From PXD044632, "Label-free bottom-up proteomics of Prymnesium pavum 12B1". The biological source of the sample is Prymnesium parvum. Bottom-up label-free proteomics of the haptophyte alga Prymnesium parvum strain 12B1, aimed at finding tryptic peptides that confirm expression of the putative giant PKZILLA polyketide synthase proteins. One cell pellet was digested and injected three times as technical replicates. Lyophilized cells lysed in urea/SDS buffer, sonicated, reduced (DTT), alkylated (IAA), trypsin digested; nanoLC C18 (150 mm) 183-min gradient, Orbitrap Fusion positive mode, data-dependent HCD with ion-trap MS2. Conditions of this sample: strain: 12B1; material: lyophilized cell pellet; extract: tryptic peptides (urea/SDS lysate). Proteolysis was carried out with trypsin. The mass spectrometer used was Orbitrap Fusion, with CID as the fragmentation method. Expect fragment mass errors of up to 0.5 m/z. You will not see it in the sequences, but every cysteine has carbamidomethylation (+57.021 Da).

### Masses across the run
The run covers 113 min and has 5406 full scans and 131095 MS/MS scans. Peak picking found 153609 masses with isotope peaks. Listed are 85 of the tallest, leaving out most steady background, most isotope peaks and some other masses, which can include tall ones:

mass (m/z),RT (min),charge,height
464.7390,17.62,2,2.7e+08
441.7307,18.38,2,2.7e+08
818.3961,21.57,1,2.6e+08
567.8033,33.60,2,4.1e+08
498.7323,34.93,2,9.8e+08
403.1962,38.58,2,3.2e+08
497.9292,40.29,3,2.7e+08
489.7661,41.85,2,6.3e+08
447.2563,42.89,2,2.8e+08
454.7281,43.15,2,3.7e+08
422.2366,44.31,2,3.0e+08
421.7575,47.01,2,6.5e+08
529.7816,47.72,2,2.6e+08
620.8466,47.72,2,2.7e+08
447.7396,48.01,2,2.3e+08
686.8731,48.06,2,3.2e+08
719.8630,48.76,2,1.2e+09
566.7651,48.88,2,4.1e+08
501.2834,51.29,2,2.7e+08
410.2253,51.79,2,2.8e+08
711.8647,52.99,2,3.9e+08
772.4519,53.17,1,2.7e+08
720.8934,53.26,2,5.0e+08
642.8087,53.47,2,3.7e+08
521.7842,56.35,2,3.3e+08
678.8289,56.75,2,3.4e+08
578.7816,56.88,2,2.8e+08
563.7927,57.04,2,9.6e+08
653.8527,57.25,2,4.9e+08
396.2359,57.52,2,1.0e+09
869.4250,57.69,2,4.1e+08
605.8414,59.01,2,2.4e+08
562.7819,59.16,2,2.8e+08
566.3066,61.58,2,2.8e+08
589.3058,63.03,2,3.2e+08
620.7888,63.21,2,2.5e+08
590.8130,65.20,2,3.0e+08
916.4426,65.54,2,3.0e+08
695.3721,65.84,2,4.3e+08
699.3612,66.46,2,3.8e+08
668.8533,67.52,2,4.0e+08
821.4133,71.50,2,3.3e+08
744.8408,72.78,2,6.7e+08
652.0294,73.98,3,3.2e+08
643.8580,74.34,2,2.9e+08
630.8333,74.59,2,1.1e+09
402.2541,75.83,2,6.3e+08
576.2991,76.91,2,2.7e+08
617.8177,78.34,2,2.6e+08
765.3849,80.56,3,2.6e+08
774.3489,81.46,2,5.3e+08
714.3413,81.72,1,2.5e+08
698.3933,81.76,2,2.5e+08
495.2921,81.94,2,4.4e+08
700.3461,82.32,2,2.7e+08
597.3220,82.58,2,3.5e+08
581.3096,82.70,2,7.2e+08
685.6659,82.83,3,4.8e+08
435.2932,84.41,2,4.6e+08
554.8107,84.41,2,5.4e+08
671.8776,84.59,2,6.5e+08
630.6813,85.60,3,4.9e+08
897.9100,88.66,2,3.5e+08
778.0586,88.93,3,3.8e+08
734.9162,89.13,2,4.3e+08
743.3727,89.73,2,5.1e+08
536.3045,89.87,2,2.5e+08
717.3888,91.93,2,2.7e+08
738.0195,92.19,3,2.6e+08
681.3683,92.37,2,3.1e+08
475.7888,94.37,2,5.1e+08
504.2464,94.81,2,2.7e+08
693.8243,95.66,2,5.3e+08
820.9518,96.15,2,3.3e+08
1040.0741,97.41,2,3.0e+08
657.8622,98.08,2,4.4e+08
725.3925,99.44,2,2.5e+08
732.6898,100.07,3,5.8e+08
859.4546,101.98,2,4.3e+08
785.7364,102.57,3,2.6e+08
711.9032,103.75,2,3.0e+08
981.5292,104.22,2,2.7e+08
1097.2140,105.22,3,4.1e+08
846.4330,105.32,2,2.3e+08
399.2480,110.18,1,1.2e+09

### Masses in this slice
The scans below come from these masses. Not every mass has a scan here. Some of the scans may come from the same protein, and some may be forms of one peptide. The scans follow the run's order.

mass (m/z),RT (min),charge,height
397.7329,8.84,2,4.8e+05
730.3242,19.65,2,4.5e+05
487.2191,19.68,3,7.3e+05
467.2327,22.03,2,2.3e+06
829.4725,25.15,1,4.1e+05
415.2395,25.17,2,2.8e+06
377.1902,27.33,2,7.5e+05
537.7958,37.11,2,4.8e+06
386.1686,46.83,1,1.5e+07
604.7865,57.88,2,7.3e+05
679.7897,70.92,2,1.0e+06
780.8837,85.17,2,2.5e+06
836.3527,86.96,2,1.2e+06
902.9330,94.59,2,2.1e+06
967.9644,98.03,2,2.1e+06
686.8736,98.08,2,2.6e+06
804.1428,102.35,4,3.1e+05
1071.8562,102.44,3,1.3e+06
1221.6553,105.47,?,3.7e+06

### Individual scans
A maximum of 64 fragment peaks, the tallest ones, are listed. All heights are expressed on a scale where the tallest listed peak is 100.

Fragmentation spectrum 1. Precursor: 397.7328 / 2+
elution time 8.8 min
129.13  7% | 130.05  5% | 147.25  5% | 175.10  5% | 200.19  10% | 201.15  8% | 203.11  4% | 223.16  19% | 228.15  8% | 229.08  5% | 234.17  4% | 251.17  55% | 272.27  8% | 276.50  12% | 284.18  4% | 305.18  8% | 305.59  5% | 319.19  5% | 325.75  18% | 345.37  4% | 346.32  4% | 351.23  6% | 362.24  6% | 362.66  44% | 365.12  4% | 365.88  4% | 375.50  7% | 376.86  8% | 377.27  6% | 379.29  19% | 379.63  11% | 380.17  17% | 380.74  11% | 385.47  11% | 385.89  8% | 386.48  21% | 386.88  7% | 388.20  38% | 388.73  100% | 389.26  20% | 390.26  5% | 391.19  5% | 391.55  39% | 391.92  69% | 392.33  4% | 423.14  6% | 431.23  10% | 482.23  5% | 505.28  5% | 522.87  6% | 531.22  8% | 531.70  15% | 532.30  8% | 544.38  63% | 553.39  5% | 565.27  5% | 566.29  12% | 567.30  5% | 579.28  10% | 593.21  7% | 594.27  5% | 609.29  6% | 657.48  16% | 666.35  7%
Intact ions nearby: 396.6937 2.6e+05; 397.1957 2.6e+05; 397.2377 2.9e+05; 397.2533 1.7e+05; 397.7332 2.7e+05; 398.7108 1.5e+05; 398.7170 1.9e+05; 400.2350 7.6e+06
Explained peaks: 175.10 y(1), 200.19 a(2), 228.15 b(2), 272.27 y(2), 388.73 parent-18^2+, 391.19 y(3)-18, 505.28 b(5)-18, 666.35 y(6)
Proposed peptide: KVSAHPR [low] or AGHLALGR [very low]
The fragments do not clearly separate these candidates.
Source protein: DBINO domain-containing protein (AB1Y20_016862, A0AB34IB06), if the peptide is right

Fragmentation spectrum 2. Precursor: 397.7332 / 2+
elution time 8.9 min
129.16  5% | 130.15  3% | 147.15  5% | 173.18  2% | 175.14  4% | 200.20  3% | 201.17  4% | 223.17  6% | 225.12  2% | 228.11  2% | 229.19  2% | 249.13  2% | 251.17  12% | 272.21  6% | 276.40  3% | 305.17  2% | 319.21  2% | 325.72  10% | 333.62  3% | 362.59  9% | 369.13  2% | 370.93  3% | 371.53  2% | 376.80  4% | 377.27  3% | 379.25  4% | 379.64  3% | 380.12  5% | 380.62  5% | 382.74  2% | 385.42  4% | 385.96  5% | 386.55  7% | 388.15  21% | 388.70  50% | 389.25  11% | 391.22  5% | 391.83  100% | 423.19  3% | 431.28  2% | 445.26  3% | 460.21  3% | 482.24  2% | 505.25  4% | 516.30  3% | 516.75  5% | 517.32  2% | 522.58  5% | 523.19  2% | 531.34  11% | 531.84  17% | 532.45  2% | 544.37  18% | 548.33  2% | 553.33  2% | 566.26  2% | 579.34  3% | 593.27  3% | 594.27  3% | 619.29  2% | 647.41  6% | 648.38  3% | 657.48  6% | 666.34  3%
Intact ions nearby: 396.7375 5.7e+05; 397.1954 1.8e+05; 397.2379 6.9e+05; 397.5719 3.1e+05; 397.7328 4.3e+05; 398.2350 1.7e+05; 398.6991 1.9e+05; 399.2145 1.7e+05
Explained peaks: 175.14 y(1), 272.21 y(2), 388.70 parent-18^2+, 391.22 y(3)-18, 505.25 b(5)-18, 523.19 b(5), 579.34 y(5), 666.34 y(6)
Proposed peptide: KSAVHPR [low] or KVSAHPR [very low]
The fragments do not clearly separate these candidates.

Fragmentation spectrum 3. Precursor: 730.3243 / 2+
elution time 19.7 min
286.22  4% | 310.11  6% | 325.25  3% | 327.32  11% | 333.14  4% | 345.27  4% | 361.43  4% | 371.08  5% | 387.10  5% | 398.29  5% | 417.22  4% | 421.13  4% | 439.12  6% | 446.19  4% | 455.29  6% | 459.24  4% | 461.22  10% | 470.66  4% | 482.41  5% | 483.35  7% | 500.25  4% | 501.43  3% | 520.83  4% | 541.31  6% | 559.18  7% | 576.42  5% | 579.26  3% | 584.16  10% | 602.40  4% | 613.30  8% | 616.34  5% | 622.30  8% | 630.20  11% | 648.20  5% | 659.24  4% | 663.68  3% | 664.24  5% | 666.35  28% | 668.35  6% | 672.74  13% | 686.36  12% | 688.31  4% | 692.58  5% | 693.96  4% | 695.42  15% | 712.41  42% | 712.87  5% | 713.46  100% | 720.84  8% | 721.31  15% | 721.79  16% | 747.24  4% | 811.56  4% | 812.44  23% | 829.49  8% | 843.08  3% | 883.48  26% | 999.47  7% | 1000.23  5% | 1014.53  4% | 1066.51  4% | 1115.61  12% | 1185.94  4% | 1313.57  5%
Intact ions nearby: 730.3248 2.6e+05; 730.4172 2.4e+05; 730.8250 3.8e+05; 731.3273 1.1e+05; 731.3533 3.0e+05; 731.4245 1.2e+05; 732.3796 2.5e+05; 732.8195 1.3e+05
Explained peaks: 327.32 b(3)-18, 345.27 b(3), 446.19 b(4), 461.22 y(4), 576.42 y(5), 613.30 y(11)-18^2+, 622.30 y(11)^2+, 630.20 b(6)-18, 672.74 y(12)^2+, 695.42 y(6)-18, 713.46 y(6), 721.31 parent-18^2+, 747.24 b(7), 812.44 y(7), 883.48 y(8), 999.47 b(9), 1014.53 y(9), 1115.61 y(10), 1313.57 b(12)
Proposed peptide: DTQTMAVHDNAEK [high]
Source protein: Phosphate transporter (AB1Y20_003371, A0AB34JEA8)

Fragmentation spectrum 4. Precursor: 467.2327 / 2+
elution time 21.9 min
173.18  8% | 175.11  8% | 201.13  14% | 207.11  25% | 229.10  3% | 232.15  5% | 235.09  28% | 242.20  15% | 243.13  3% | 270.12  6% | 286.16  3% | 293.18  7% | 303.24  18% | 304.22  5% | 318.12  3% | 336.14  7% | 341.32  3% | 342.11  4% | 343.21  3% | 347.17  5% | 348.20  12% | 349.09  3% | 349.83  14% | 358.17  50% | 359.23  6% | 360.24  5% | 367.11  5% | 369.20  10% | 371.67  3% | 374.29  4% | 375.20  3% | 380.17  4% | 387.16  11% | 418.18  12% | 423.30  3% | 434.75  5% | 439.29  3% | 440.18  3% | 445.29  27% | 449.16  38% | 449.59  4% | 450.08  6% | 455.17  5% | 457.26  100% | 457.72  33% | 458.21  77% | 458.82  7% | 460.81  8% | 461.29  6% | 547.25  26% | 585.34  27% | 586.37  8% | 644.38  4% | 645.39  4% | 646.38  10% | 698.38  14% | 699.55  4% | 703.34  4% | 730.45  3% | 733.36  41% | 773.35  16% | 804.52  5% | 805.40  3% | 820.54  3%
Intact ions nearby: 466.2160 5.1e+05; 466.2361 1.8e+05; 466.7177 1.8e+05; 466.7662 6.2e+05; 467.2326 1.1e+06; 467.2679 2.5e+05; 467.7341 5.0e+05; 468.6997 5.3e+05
Explained peaks: 173.18 a(2), 175.11 y(1), 201.13 b(2), 232.15 y(2), 270.12 b(3)-18, 286.16 y(3)-17, 303.24 y(3), 358.17 y(7)-18^2+, 369.20 b(4)-18, 387.16 b(4), 418.18 y(4), 547.25 y(5), 646.38 y(6), 733.36 y(7)
Proposed peptide: LSSVEDAGR [high]
Source protein: Erythromycin biosynthesis protein CIII-like C-terminal domain-containing protein (AB1Y20_009669, A0AB34K112)

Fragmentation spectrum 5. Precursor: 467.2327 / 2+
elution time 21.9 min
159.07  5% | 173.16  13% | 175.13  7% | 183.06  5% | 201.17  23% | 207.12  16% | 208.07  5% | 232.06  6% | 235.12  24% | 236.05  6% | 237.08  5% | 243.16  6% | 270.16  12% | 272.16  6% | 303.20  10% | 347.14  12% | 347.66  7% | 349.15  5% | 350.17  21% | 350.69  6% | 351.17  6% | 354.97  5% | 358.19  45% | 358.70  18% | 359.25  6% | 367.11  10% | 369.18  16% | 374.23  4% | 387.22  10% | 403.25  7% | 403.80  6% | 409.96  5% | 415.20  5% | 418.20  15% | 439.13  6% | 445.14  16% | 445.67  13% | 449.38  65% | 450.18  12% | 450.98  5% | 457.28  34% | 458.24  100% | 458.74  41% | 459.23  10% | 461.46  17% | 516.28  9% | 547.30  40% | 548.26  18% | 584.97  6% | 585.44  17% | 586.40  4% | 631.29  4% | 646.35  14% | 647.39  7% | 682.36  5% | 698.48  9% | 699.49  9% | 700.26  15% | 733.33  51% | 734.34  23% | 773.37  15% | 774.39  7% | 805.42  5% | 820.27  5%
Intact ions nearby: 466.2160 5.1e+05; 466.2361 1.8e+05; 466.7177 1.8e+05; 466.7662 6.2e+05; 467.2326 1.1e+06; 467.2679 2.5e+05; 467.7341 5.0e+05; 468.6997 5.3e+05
Same precursor as scan 4 and at about the same time. Recurring here: scan 4's b(4), y(1), y(2), y(3), y(4), y(5), y(6) and y(7).
Explained peaks: 173.16 a(2), 175.13 y(1), 183.06 b(2)-18, 201.17 b(2), 232.06 y(2), 270.16 b(3)-18, 303.20 y(3), 358.19 y(7)-18^2+, 367.11 y(7)^2+, 369.18 b(4)-18, 387.22 b(4), 418.20 y(4), 458.24 parent-18^2+, 516.28 b(5), 547.30 y(5), 548.26 y(5) M+1, 631.29 b(6), 646.35 y(6), 647.39 y(6) M+1, 733.33 y(7), 734.34 y(7) M+1
Proposed peptide: LSSVEDAGR [high]
Source protein: Erythromycin biosynthesis protein CIII-like C-terminal domain-containing protein (AB1Y20_009669, A0AB34K112)

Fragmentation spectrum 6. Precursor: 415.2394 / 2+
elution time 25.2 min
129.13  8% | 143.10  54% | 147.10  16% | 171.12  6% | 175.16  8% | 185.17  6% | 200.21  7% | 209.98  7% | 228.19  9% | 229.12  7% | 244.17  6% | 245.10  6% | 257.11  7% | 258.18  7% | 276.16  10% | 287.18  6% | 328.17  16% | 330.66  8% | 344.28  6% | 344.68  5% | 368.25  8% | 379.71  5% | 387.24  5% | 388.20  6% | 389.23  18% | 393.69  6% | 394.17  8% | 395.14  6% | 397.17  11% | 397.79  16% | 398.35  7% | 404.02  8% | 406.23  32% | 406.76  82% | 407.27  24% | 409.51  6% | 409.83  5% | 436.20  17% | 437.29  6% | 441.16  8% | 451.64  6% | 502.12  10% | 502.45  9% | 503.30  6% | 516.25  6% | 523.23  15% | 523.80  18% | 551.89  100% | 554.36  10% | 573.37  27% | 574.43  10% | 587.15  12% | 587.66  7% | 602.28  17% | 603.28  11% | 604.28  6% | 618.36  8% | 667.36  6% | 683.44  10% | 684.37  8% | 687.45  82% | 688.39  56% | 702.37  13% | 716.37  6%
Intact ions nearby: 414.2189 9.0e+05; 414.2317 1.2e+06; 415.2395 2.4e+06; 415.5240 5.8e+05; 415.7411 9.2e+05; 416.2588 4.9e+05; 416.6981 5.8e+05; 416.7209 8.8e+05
Explained peaks: 129.13 y(1)-18, 143.10 b(2), 147.10 y(1), 257.11 b(3), 276.16 y(2), 287.18 y(5)^2+, 328.17 b(4), 379.71 y(7)^2+, 389.23 y(3), 406.23 parent-18^2+, 441.16 b(5), 502.45 y(4), 554.36 b(6), 573.37 y(5), 574.43 y(5) M+1, 683.44 b(7), 687.45 y(6)
Proposed peptide: AANALIEK [high]
Source protein: Peptidase A1 domain-containing protein (AB1Y20_022885, A0AB34JC65)

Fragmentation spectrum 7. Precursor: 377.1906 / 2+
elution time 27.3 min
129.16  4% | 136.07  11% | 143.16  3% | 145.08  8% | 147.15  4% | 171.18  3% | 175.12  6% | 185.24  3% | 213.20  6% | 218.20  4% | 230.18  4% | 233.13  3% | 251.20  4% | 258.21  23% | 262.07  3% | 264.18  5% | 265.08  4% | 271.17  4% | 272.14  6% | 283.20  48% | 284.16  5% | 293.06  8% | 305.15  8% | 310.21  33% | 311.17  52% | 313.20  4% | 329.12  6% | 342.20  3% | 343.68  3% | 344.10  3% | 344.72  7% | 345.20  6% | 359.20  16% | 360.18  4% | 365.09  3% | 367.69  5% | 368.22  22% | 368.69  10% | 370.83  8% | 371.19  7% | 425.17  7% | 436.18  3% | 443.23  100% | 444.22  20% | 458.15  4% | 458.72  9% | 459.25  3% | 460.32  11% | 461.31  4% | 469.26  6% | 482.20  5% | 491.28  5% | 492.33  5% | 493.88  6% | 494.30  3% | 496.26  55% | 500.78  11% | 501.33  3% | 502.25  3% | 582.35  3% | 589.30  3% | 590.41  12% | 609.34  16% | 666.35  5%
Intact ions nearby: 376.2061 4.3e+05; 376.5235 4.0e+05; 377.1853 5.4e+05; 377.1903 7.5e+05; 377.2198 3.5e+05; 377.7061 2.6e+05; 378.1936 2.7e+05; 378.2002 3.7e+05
Explained peaks: 129.16 y(1)-18, 136.07 immonium Y, 145.08 b(2), 147.15 y(1), 230.18 a(3), 258.21 b(3), 310.21 y(2), 311.17 b(4)-18, 329.12 b(4), 368.22 parent-18^2+, 425.17 y(3), 496.26 y(4), 589.30 b(6)-18, 609.34 y(5), 666.35 y(6)
Proposed peptide: SGIADYK [high]
Source protein: Phosphate transporter (AB1Y20_003371, A0AB34JEA8)

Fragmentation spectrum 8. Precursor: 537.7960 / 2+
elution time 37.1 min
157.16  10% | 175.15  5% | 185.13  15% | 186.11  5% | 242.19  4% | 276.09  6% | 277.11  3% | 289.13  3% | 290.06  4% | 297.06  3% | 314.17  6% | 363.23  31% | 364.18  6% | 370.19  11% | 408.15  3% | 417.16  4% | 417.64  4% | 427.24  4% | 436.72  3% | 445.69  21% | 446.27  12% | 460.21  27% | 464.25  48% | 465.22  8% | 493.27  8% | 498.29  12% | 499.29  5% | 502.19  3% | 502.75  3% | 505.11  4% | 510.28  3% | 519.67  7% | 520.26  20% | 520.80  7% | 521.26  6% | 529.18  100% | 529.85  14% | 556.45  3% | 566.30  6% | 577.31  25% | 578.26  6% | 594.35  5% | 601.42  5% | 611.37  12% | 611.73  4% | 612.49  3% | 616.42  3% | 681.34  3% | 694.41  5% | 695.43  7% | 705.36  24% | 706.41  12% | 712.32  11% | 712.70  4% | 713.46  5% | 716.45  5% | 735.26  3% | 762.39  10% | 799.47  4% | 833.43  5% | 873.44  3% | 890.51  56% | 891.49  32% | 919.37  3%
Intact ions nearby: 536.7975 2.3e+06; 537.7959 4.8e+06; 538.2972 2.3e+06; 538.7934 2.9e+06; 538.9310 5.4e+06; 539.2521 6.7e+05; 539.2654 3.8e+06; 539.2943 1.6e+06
Explained peaks: 157.16 a(2), 175.15 y(1), 185.13 b(2), 242.19 b(3), 276.09 y(2), 289.13 y(5)^2+, 363.23 y(3), 364.18 y(3) M+1, 370.19 b(4), 445.69 y(8)^2+, 464.25 y(4), 465.22 y(4) M+1, 498.29 b(5), 499.29 b(5) M+1, 529.18 parent-18^2+, 577.31 y(5), 578.26 y(5) M+1, 594.35 b(6)-17, 611.37 b(6), 694.41 b(7)-18, 695.43 b(7)-17, 705.36 y(6), 706.41 y(6) M+1, 712.32 b(7), 799.47 b(8), 833.43 y(7), 873.44 y(8)-17, 890.51 y(8), 891.49 y(8) M+1
Proposed peptide: AIGQQLTSTR [high]
Source protein: SAM domain-containing protein (AB1Y20_022936, A0AB34JF68)

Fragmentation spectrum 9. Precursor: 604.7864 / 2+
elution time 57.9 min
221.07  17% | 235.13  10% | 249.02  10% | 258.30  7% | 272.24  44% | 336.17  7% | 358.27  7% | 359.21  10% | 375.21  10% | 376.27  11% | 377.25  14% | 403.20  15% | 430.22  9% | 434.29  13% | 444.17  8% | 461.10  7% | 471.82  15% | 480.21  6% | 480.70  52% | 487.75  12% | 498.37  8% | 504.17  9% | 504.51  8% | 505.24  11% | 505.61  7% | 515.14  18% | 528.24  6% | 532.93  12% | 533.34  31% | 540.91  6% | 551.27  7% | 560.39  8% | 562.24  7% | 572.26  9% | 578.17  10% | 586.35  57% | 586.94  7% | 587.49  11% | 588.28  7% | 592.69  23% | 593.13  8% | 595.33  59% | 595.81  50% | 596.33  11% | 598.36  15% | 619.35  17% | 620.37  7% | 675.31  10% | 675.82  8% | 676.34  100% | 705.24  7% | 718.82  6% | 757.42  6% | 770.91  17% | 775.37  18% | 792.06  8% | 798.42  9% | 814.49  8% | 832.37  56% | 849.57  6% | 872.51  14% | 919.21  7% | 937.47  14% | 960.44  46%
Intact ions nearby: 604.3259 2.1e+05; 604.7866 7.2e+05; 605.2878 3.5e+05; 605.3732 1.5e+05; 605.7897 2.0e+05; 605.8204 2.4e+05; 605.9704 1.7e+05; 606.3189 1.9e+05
Explained peaks: 249.02 b(2), 272.24 y(2), 359.21 b(3)-18, 377.25 b(3), 403.20 y(3), 434.29 b(4), 480.70 y(9)^2+, 504.17 y(4), 533.34 b(5), 572.26 b(6)-18, 595.33 parent-18^2+, 619.35 y(5), 620.37 y(5) M+1, 676.34 y(6), 705.24 b(7), 757.42 y(7)-18, 775.37 y(7), 832.37 y(8), 937.47 b(9), 960.44 y(9)
Proposed peptide: TFQGVGDTMPR [high]
Source protein: Ras-related protein Rab-28 (AB1Y20_015291, A0AB34K0Z2)

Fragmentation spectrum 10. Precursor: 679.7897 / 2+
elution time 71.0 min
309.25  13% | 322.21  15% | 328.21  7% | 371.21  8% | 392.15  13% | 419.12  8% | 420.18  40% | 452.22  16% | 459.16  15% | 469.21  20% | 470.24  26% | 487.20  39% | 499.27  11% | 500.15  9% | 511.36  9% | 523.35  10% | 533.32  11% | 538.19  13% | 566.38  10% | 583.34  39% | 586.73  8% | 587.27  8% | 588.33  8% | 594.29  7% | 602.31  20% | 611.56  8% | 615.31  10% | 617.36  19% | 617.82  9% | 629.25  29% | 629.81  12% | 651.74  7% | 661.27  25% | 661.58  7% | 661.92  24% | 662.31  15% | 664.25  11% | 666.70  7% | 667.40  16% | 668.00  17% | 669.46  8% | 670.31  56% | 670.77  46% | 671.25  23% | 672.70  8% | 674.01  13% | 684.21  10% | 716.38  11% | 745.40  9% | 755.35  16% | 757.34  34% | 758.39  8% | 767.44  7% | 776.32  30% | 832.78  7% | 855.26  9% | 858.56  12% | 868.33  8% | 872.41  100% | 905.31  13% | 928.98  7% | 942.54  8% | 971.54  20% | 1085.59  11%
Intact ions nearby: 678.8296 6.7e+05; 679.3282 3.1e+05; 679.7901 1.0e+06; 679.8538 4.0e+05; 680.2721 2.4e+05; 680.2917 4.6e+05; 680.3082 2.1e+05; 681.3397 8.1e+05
Explained peaks: 322.21 y(2), 371.21 b(4)-17, 452.22 y(3)-17, 469.21 y(3) or b(5)-18, 470.24 b(5)-17, 487.20 b(5), 602.31 b(6), 629.25 y(4), 670.31 parent-18^2+, 757.34 y(5), 758.39 y(5) M+1, 872.41 y(6), 971.54 y(7), 1085.59 y(8)
Proposed peptide: TGDNVDQCFFR [high]
Source protein: Ras-related protein Rab-28 (AB1Y20_015291, A0AB34K0Z2)

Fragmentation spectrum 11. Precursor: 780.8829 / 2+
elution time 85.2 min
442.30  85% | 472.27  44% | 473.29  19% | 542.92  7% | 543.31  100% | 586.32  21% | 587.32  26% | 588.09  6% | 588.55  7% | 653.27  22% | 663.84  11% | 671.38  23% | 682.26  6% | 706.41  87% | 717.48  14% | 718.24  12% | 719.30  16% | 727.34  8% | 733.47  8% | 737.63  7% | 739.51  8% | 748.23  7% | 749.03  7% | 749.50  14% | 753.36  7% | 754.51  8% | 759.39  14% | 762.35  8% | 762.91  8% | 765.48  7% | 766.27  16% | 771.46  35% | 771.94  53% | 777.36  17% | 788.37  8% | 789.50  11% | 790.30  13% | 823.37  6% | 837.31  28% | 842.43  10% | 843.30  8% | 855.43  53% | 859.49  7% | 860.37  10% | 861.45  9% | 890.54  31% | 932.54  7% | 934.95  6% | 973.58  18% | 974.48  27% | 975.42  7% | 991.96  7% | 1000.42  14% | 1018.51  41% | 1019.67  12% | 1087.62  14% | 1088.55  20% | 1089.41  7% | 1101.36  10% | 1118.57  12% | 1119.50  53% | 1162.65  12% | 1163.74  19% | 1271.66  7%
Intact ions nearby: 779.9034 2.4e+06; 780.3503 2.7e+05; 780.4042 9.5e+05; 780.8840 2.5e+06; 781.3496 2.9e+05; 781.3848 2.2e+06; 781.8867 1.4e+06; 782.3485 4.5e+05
Explained peaks: 442.30 y(4), 543.31 y(5), 653.27 b(6)-18, 663.84 y(12)^2+, 671.38 b(6), 706.41 y(6), 737.63 y(13)^2+, 766.27 b(7)-18, 771.94 parent-18^2+, 777.36 y(7), 837.31 b(8)-18, 855.43 b(8), 890.54 y(8), 1000.42 b(9)-18, 1018.51 b(9), 1119.50 b(10), 1163.74 y(11)
Proposed peptide: SFYSGELAYTPVAR [high]
Source protein: Peptidase A1 domain-containing protein (AB1Y20_022885, A0AB34JC65)

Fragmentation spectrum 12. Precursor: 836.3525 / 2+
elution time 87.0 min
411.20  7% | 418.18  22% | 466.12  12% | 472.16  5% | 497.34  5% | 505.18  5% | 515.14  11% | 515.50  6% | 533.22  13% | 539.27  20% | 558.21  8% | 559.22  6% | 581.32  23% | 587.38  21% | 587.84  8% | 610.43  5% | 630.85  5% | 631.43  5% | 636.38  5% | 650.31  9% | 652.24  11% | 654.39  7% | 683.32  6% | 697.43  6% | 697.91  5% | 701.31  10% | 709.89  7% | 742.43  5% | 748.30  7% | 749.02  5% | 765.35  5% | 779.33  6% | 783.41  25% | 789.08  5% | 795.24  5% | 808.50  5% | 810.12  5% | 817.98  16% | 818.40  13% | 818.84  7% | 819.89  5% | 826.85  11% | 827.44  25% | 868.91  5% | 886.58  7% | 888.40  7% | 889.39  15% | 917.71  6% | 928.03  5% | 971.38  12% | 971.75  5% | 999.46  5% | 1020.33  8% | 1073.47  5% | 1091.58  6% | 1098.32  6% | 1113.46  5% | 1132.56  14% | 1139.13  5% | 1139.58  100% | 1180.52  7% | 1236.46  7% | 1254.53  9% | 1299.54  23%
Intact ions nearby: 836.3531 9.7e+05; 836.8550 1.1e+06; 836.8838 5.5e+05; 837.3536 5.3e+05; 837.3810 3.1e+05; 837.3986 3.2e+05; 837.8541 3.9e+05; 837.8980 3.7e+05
Explained peaks: 418.18 y(3), 505.18 a(5), 515.14 b(5)-18, 533.22 b(5), 581.32 y(4), 650.31 y(11)^2+, 652.24 y(5), 683.32 b(7)-18, 701.31 b(7), 783.41 y(6), 827.44 parent-18^2+, 889.39 b(9), 971.38 y(8), 1020.33 b(10), 1073.47 b(11)-18, 1091.58 b(11), 1139.58 y(10), 1236.46 b(12)-18, 1254.53 b(12), 1299.54 y(11)
Proposed peptide: AATECPAGMMAYGWR [high]
Source protein: SAM domain-containing protein (AB1Y20_022936, A0AB34JF68)

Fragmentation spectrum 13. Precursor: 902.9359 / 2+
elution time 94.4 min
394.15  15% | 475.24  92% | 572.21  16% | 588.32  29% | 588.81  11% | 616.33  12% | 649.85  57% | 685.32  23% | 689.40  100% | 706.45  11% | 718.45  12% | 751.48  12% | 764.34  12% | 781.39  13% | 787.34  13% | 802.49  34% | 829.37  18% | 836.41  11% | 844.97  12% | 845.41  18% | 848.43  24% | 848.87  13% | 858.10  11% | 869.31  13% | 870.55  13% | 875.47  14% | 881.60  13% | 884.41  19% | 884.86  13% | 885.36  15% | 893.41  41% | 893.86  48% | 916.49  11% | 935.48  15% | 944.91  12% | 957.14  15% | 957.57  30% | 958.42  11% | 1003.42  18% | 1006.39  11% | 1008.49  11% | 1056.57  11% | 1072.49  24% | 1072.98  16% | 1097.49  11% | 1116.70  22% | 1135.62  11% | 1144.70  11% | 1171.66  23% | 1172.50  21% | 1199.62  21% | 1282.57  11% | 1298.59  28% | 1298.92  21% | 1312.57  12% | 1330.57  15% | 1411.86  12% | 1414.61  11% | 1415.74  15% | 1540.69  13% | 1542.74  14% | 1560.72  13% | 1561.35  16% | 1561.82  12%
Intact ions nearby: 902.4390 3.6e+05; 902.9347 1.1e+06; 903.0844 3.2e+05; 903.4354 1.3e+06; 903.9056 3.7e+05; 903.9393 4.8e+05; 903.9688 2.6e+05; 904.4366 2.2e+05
Explained peaks: none
Proposed peptide: unidentified

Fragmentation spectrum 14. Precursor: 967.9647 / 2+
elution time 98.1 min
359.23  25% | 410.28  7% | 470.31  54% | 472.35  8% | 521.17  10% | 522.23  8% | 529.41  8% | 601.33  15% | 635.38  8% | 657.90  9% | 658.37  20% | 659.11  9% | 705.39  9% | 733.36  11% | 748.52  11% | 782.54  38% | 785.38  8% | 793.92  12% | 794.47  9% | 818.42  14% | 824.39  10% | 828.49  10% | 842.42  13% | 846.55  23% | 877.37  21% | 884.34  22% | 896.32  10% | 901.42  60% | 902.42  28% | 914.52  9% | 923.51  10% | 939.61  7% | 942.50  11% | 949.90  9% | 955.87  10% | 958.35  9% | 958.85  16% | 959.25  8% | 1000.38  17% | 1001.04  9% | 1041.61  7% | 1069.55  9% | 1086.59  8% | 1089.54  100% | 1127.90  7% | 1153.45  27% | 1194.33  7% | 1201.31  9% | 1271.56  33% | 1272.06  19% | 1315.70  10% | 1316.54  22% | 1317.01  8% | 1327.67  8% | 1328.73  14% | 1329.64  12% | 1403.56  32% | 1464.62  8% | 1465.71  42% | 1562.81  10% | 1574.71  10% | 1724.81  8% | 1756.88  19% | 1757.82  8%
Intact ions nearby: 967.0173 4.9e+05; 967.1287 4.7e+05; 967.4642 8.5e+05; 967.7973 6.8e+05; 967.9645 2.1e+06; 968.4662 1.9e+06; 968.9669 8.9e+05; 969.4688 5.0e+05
Explained peaks: 470.31 y(4), 601.33 y(5) or b(6)-18, 658.37 b(7)-18, 659.11 y(12)^2+, 705.39 a(8), 733.36 b(8), 748.52 y(6), 818.42 a(9), 828.49 b(9)-18, 846.55 b(9), 877.37 y(7), 958.85 parent-18^2+, 1041.61 b(11)-17, 1089.54 y(9), 1316.54 y(12) or b(13)-18, 1403.56 y(13), 1465.71 b(14), 1562.81 b(15), 1724.81 y(16)
Proposed peptide: LPSAYSGGLPDEFMPPTR [high]
Source protein: Magnesium transporter (AB1Y20_005826, A0AB34J231)

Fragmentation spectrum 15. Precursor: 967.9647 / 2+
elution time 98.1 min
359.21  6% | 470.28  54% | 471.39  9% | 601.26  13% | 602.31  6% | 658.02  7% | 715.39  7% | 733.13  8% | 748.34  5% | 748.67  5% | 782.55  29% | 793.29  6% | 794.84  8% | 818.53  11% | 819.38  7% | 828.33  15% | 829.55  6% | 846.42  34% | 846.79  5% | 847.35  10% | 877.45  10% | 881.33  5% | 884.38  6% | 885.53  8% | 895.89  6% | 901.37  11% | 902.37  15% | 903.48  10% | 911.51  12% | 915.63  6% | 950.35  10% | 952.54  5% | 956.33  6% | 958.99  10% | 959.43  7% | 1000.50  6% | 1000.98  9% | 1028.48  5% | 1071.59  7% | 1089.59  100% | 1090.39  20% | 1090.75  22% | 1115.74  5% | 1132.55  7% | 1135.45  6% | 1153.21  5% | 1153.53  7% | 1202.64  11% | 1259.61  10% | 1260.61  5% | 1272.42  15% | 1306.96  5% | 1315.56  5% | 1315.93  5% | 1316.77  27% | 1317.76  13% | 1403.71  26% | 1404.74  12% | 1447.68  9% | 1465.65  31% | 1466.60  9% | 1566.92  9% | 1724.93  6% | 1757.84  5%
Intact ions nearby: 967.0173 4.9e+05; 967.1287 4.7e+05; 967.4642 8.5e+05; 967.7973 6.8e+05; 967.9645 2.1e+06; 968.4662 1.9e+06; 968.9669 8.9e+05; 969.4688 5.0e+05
The same precursor as scan 14 and at about the same time. The peaks in common include scan 14's b(9), b(14), y(4), y(6), y(7), y(9), y(13) and y(16).
Explained peaks: 470.28 y(4), 471.39 y(4) M+1, 601.26 b(6)-18 or y(5), 715.39 b(8)-18, 748.34 y(6), 846.42 b(9), 877.45 y(7), 911.51 y(17)^2+, 958.99 parent-18^2+, 1071.59 y(9)-18, 1089.59 y(9), 1090.39 y(9) M+1, 1202.64 y(10), 1259.61 y(11), 1260.61 y(11) M+1, 1316.77 y(12) or b(13)-18, 1403.71 y(13), 1404.74 y(13) M+1, 1447.68 b(14)-18, 1465.65 b(14), 1466.60 b(14) M+1, 1566.92 y(14), 1724.93 y(16)
Proposed peptide: LPSAYSGGLPDEFMPPTR [high]
Source protein: Magnesium transporter (AB1Y20_005826, A0AB34J231)

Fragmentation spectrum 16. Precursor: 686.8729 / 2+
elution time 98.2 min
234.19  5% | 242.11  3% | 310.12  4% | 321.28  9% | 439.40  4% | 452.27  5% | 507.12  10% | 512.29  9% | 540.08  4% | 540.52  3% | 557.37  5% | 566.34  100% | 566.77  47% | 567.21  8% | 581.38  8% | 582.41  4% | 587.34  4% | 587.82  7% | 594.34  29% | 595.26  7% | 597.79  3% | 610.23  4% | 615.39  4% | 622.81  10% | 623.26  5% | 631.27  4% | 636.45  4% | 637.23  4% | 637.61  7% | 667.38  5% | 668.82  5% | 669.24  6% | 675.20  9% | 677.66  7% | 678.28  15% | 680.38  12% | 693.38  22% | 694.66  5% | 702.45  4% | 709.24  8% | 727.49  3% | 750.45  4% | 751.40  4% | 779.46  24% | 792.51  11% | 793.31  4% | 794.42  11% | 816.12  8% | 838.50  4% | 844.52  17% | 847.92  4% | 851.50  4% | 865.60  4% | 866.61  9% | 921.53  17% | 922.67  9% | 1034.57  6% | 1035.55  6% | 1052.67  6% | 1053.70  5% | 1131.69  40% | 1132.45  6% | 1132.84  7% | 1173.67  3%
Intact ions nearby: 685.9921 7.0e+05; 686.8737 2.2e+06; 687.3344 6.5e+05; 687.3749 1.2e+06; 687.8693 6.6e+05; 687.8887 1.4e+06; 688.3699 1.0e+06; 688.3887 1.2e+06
Explained peaks: 234.19 y(2), 242.11 b(3), 321.28 y(3) or b(4)-18, 507.12 y(4), 566.34 y(10)^2+, 581.38 b(6), 582.41 b(6) M+1, 594.34 y(5), 595.26 y(5) M+1, 622.81 y(11)^2+, 680.38 b(7), 693.38 y(6), 779.46 b(8), 792.51 y(7), 793.31 y(7) M+1, 866.61 b(9), 921.53 y(8), 922.67 y(8) M+1, 1052.67 b(10), 1053.70 b(10) M+1, 1131.69 y(10)
Proposed peptide: AGLPLEVVSWSSK [high]
Source protein: SAM domain-containing protein (AB1Y20_022936, A0AB34JF68)

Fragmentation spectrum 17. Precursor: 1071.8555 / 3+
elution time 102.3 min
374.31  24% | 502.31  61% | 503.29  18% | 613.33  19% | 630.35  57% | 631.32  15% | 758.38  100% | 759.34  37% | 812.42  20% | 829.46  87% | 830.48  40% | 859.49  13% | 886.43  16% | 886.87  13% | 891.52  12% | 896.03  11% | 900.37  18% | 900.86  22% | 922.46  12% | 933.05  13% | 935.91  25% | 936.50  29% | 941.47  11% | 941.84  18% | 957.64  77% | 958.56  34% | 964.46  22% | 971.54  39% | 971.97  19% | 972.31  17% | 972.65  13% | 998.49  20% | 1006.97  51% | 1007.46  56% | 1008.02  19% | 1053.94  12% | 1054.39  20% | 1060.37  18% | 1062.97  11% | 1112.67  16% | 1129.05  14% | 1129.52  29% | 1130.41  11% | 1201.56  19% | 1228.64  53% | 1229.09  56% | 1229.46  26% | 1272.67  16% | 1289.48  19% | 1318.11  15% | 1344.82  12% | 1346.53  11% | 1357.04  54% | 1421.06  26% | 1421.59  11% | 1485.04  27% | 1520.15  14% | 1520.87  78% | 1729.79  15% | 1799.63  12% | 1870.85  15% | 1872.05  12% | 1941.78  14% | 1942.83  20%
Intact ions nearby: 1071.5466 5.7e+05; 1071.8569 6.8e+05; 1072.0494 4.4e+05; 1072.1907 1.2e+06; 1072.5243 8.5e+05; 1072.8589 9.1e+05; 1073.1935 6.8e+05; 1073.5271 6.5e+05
Explained peaks: 374.31 y(3), 502.31 y(4), 503.29 y(4) M+1, 613.33 y(5)-17, 630.35 y(5), 631.32 y(5) M+1, 758.38 y(6), 759.34 y(6) M+1, 812.42 y(7)-17, 829.46 y(7), 830.48 y(7) M+1, 891.52 b(21)-18^2+, 900.86 b(21)^2+, 935.91 b(22)^2+, 957.64 y(8), 958.56 y(8) M+1, 971.54 b(23)^2+, 1007.46 b(24)^2+, 1129.52 b(26)^2+, 1201.56 y(10), 1229.09 b(28)^2+, 1272.67 y(11), 1289.48 y(26)^2+, 1318.11 y(27)^2+, 1346.53 y(28)^2+, 1357.04 b(30)^2+, 1421.06 b(31)^2+, 1485.04 b(32)^2+, 1520.15 b(33)^2+, 1870.85 b(22)
Proposed peptide: AAVPALGGPGGSADSSYQAAAAAAMLQAQQQQAR [fairly high]
Source protein: SAM domain-containing protein (AB1Y20_022936, A0AB34JF68)

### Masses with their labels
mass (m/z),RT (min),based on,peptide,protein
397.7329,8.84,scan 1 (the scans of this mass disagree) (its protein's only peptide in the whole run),KVSAHPR (uncertain),"DBINO domain-containing protein (A0AB34IB06), if the peptide is right (rests on one peptide)"
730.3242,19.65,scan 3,DTQTMAVHDNAEK,Phosphate transporter (A0AB34JEA8)
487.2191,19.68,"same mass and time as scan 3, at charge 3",DTQTMAVHDNAEK,Phosphate transporter (A0AB34JEA8)
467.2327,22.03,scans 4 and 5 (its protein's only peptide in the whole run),LSSVEDAGR,Erythromycin biosynthesis protein CIII-like C-terminal domain-containing protein (A0AB34K112) (rests on one peptide)
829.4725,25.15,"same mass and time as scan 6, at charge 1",AANALIEK,Peptidase A1 domain-containing protein (A0AB34JC65)
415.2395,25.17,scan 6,AANALIEK,Peptidase A1 domain-containing protein (A0AB34JC65)
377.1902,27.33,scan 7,SGIADYK,Phosphate transporter (A0AB34JEA8)
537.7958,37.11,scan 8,AIGQQLTSTR,SAM domain-containing protein (A0AB34JF68)
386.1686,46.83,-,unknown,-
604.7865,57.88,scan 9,TFQGVGDTMPR,Ras-related protein Rab-28 (A0AB34K0Z2)
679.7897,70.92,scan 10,TGDNVDQCFFR,Ras-related protein Rab-28 (A0AB34K0Z2)
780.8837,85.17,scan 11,SFYSGELAYTPVAR,Peptidase A1 domain-containing protein (A0AB34JC65)
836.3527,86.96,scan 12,AATECPAGMMAYGWR,SAM domain-containing protein (A0AB34JF68)
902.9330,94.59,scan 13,unknown,-
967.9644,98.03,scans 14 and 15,LPSAYSGGLPDEFMPPTR,Magnesium transporter (A0AB34J231)
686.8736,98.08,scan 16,AGLPLEVVSWSSK,SAM domain-containing protein (A0AB34JF68)
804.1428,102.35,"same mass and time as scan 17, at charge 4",AAVPALGGPGGSADSSYQAAAAAAMLQAQQQQAR,SAM domain-containing protein (A0AB34JF68)
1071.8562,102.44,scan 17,AAVPALGGPGGSADSSYQAAAAAAMLQAQQQQAR,SAM domain-containing protein (A0AB34JF68)
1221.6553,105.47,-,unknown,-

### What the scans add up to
- Scans 3 and 7: 2 peptides of Phosphate transporter (AB1Y20_003371, A0AB34JEA8). These scans cover residues 77-83 and 338-350 of its 555 residues.
- Scans 6 and 11: 2 peptides of Peptidase A1 domain-containing protein (AB1Y20_022885, A0AB34JC65). These scans cover residues 221-234 and 282-289 of its 376 residues.
- Scans 8, 12, 16 and 17: 4 peptides of SAM domain-containing protein (AB1Y20_022936, A0AB34JF68). These scans cover residues 148-162, 281-290, 298-310 and 384-417 of its 465 residues.
- Scans 9 and 10: 2 peptides of Ras-related protein Rab-28 (AB1Y20_015291, A0AB34K0Z2). These scans cover residues 146-156 and 195-205 of its 264 residues.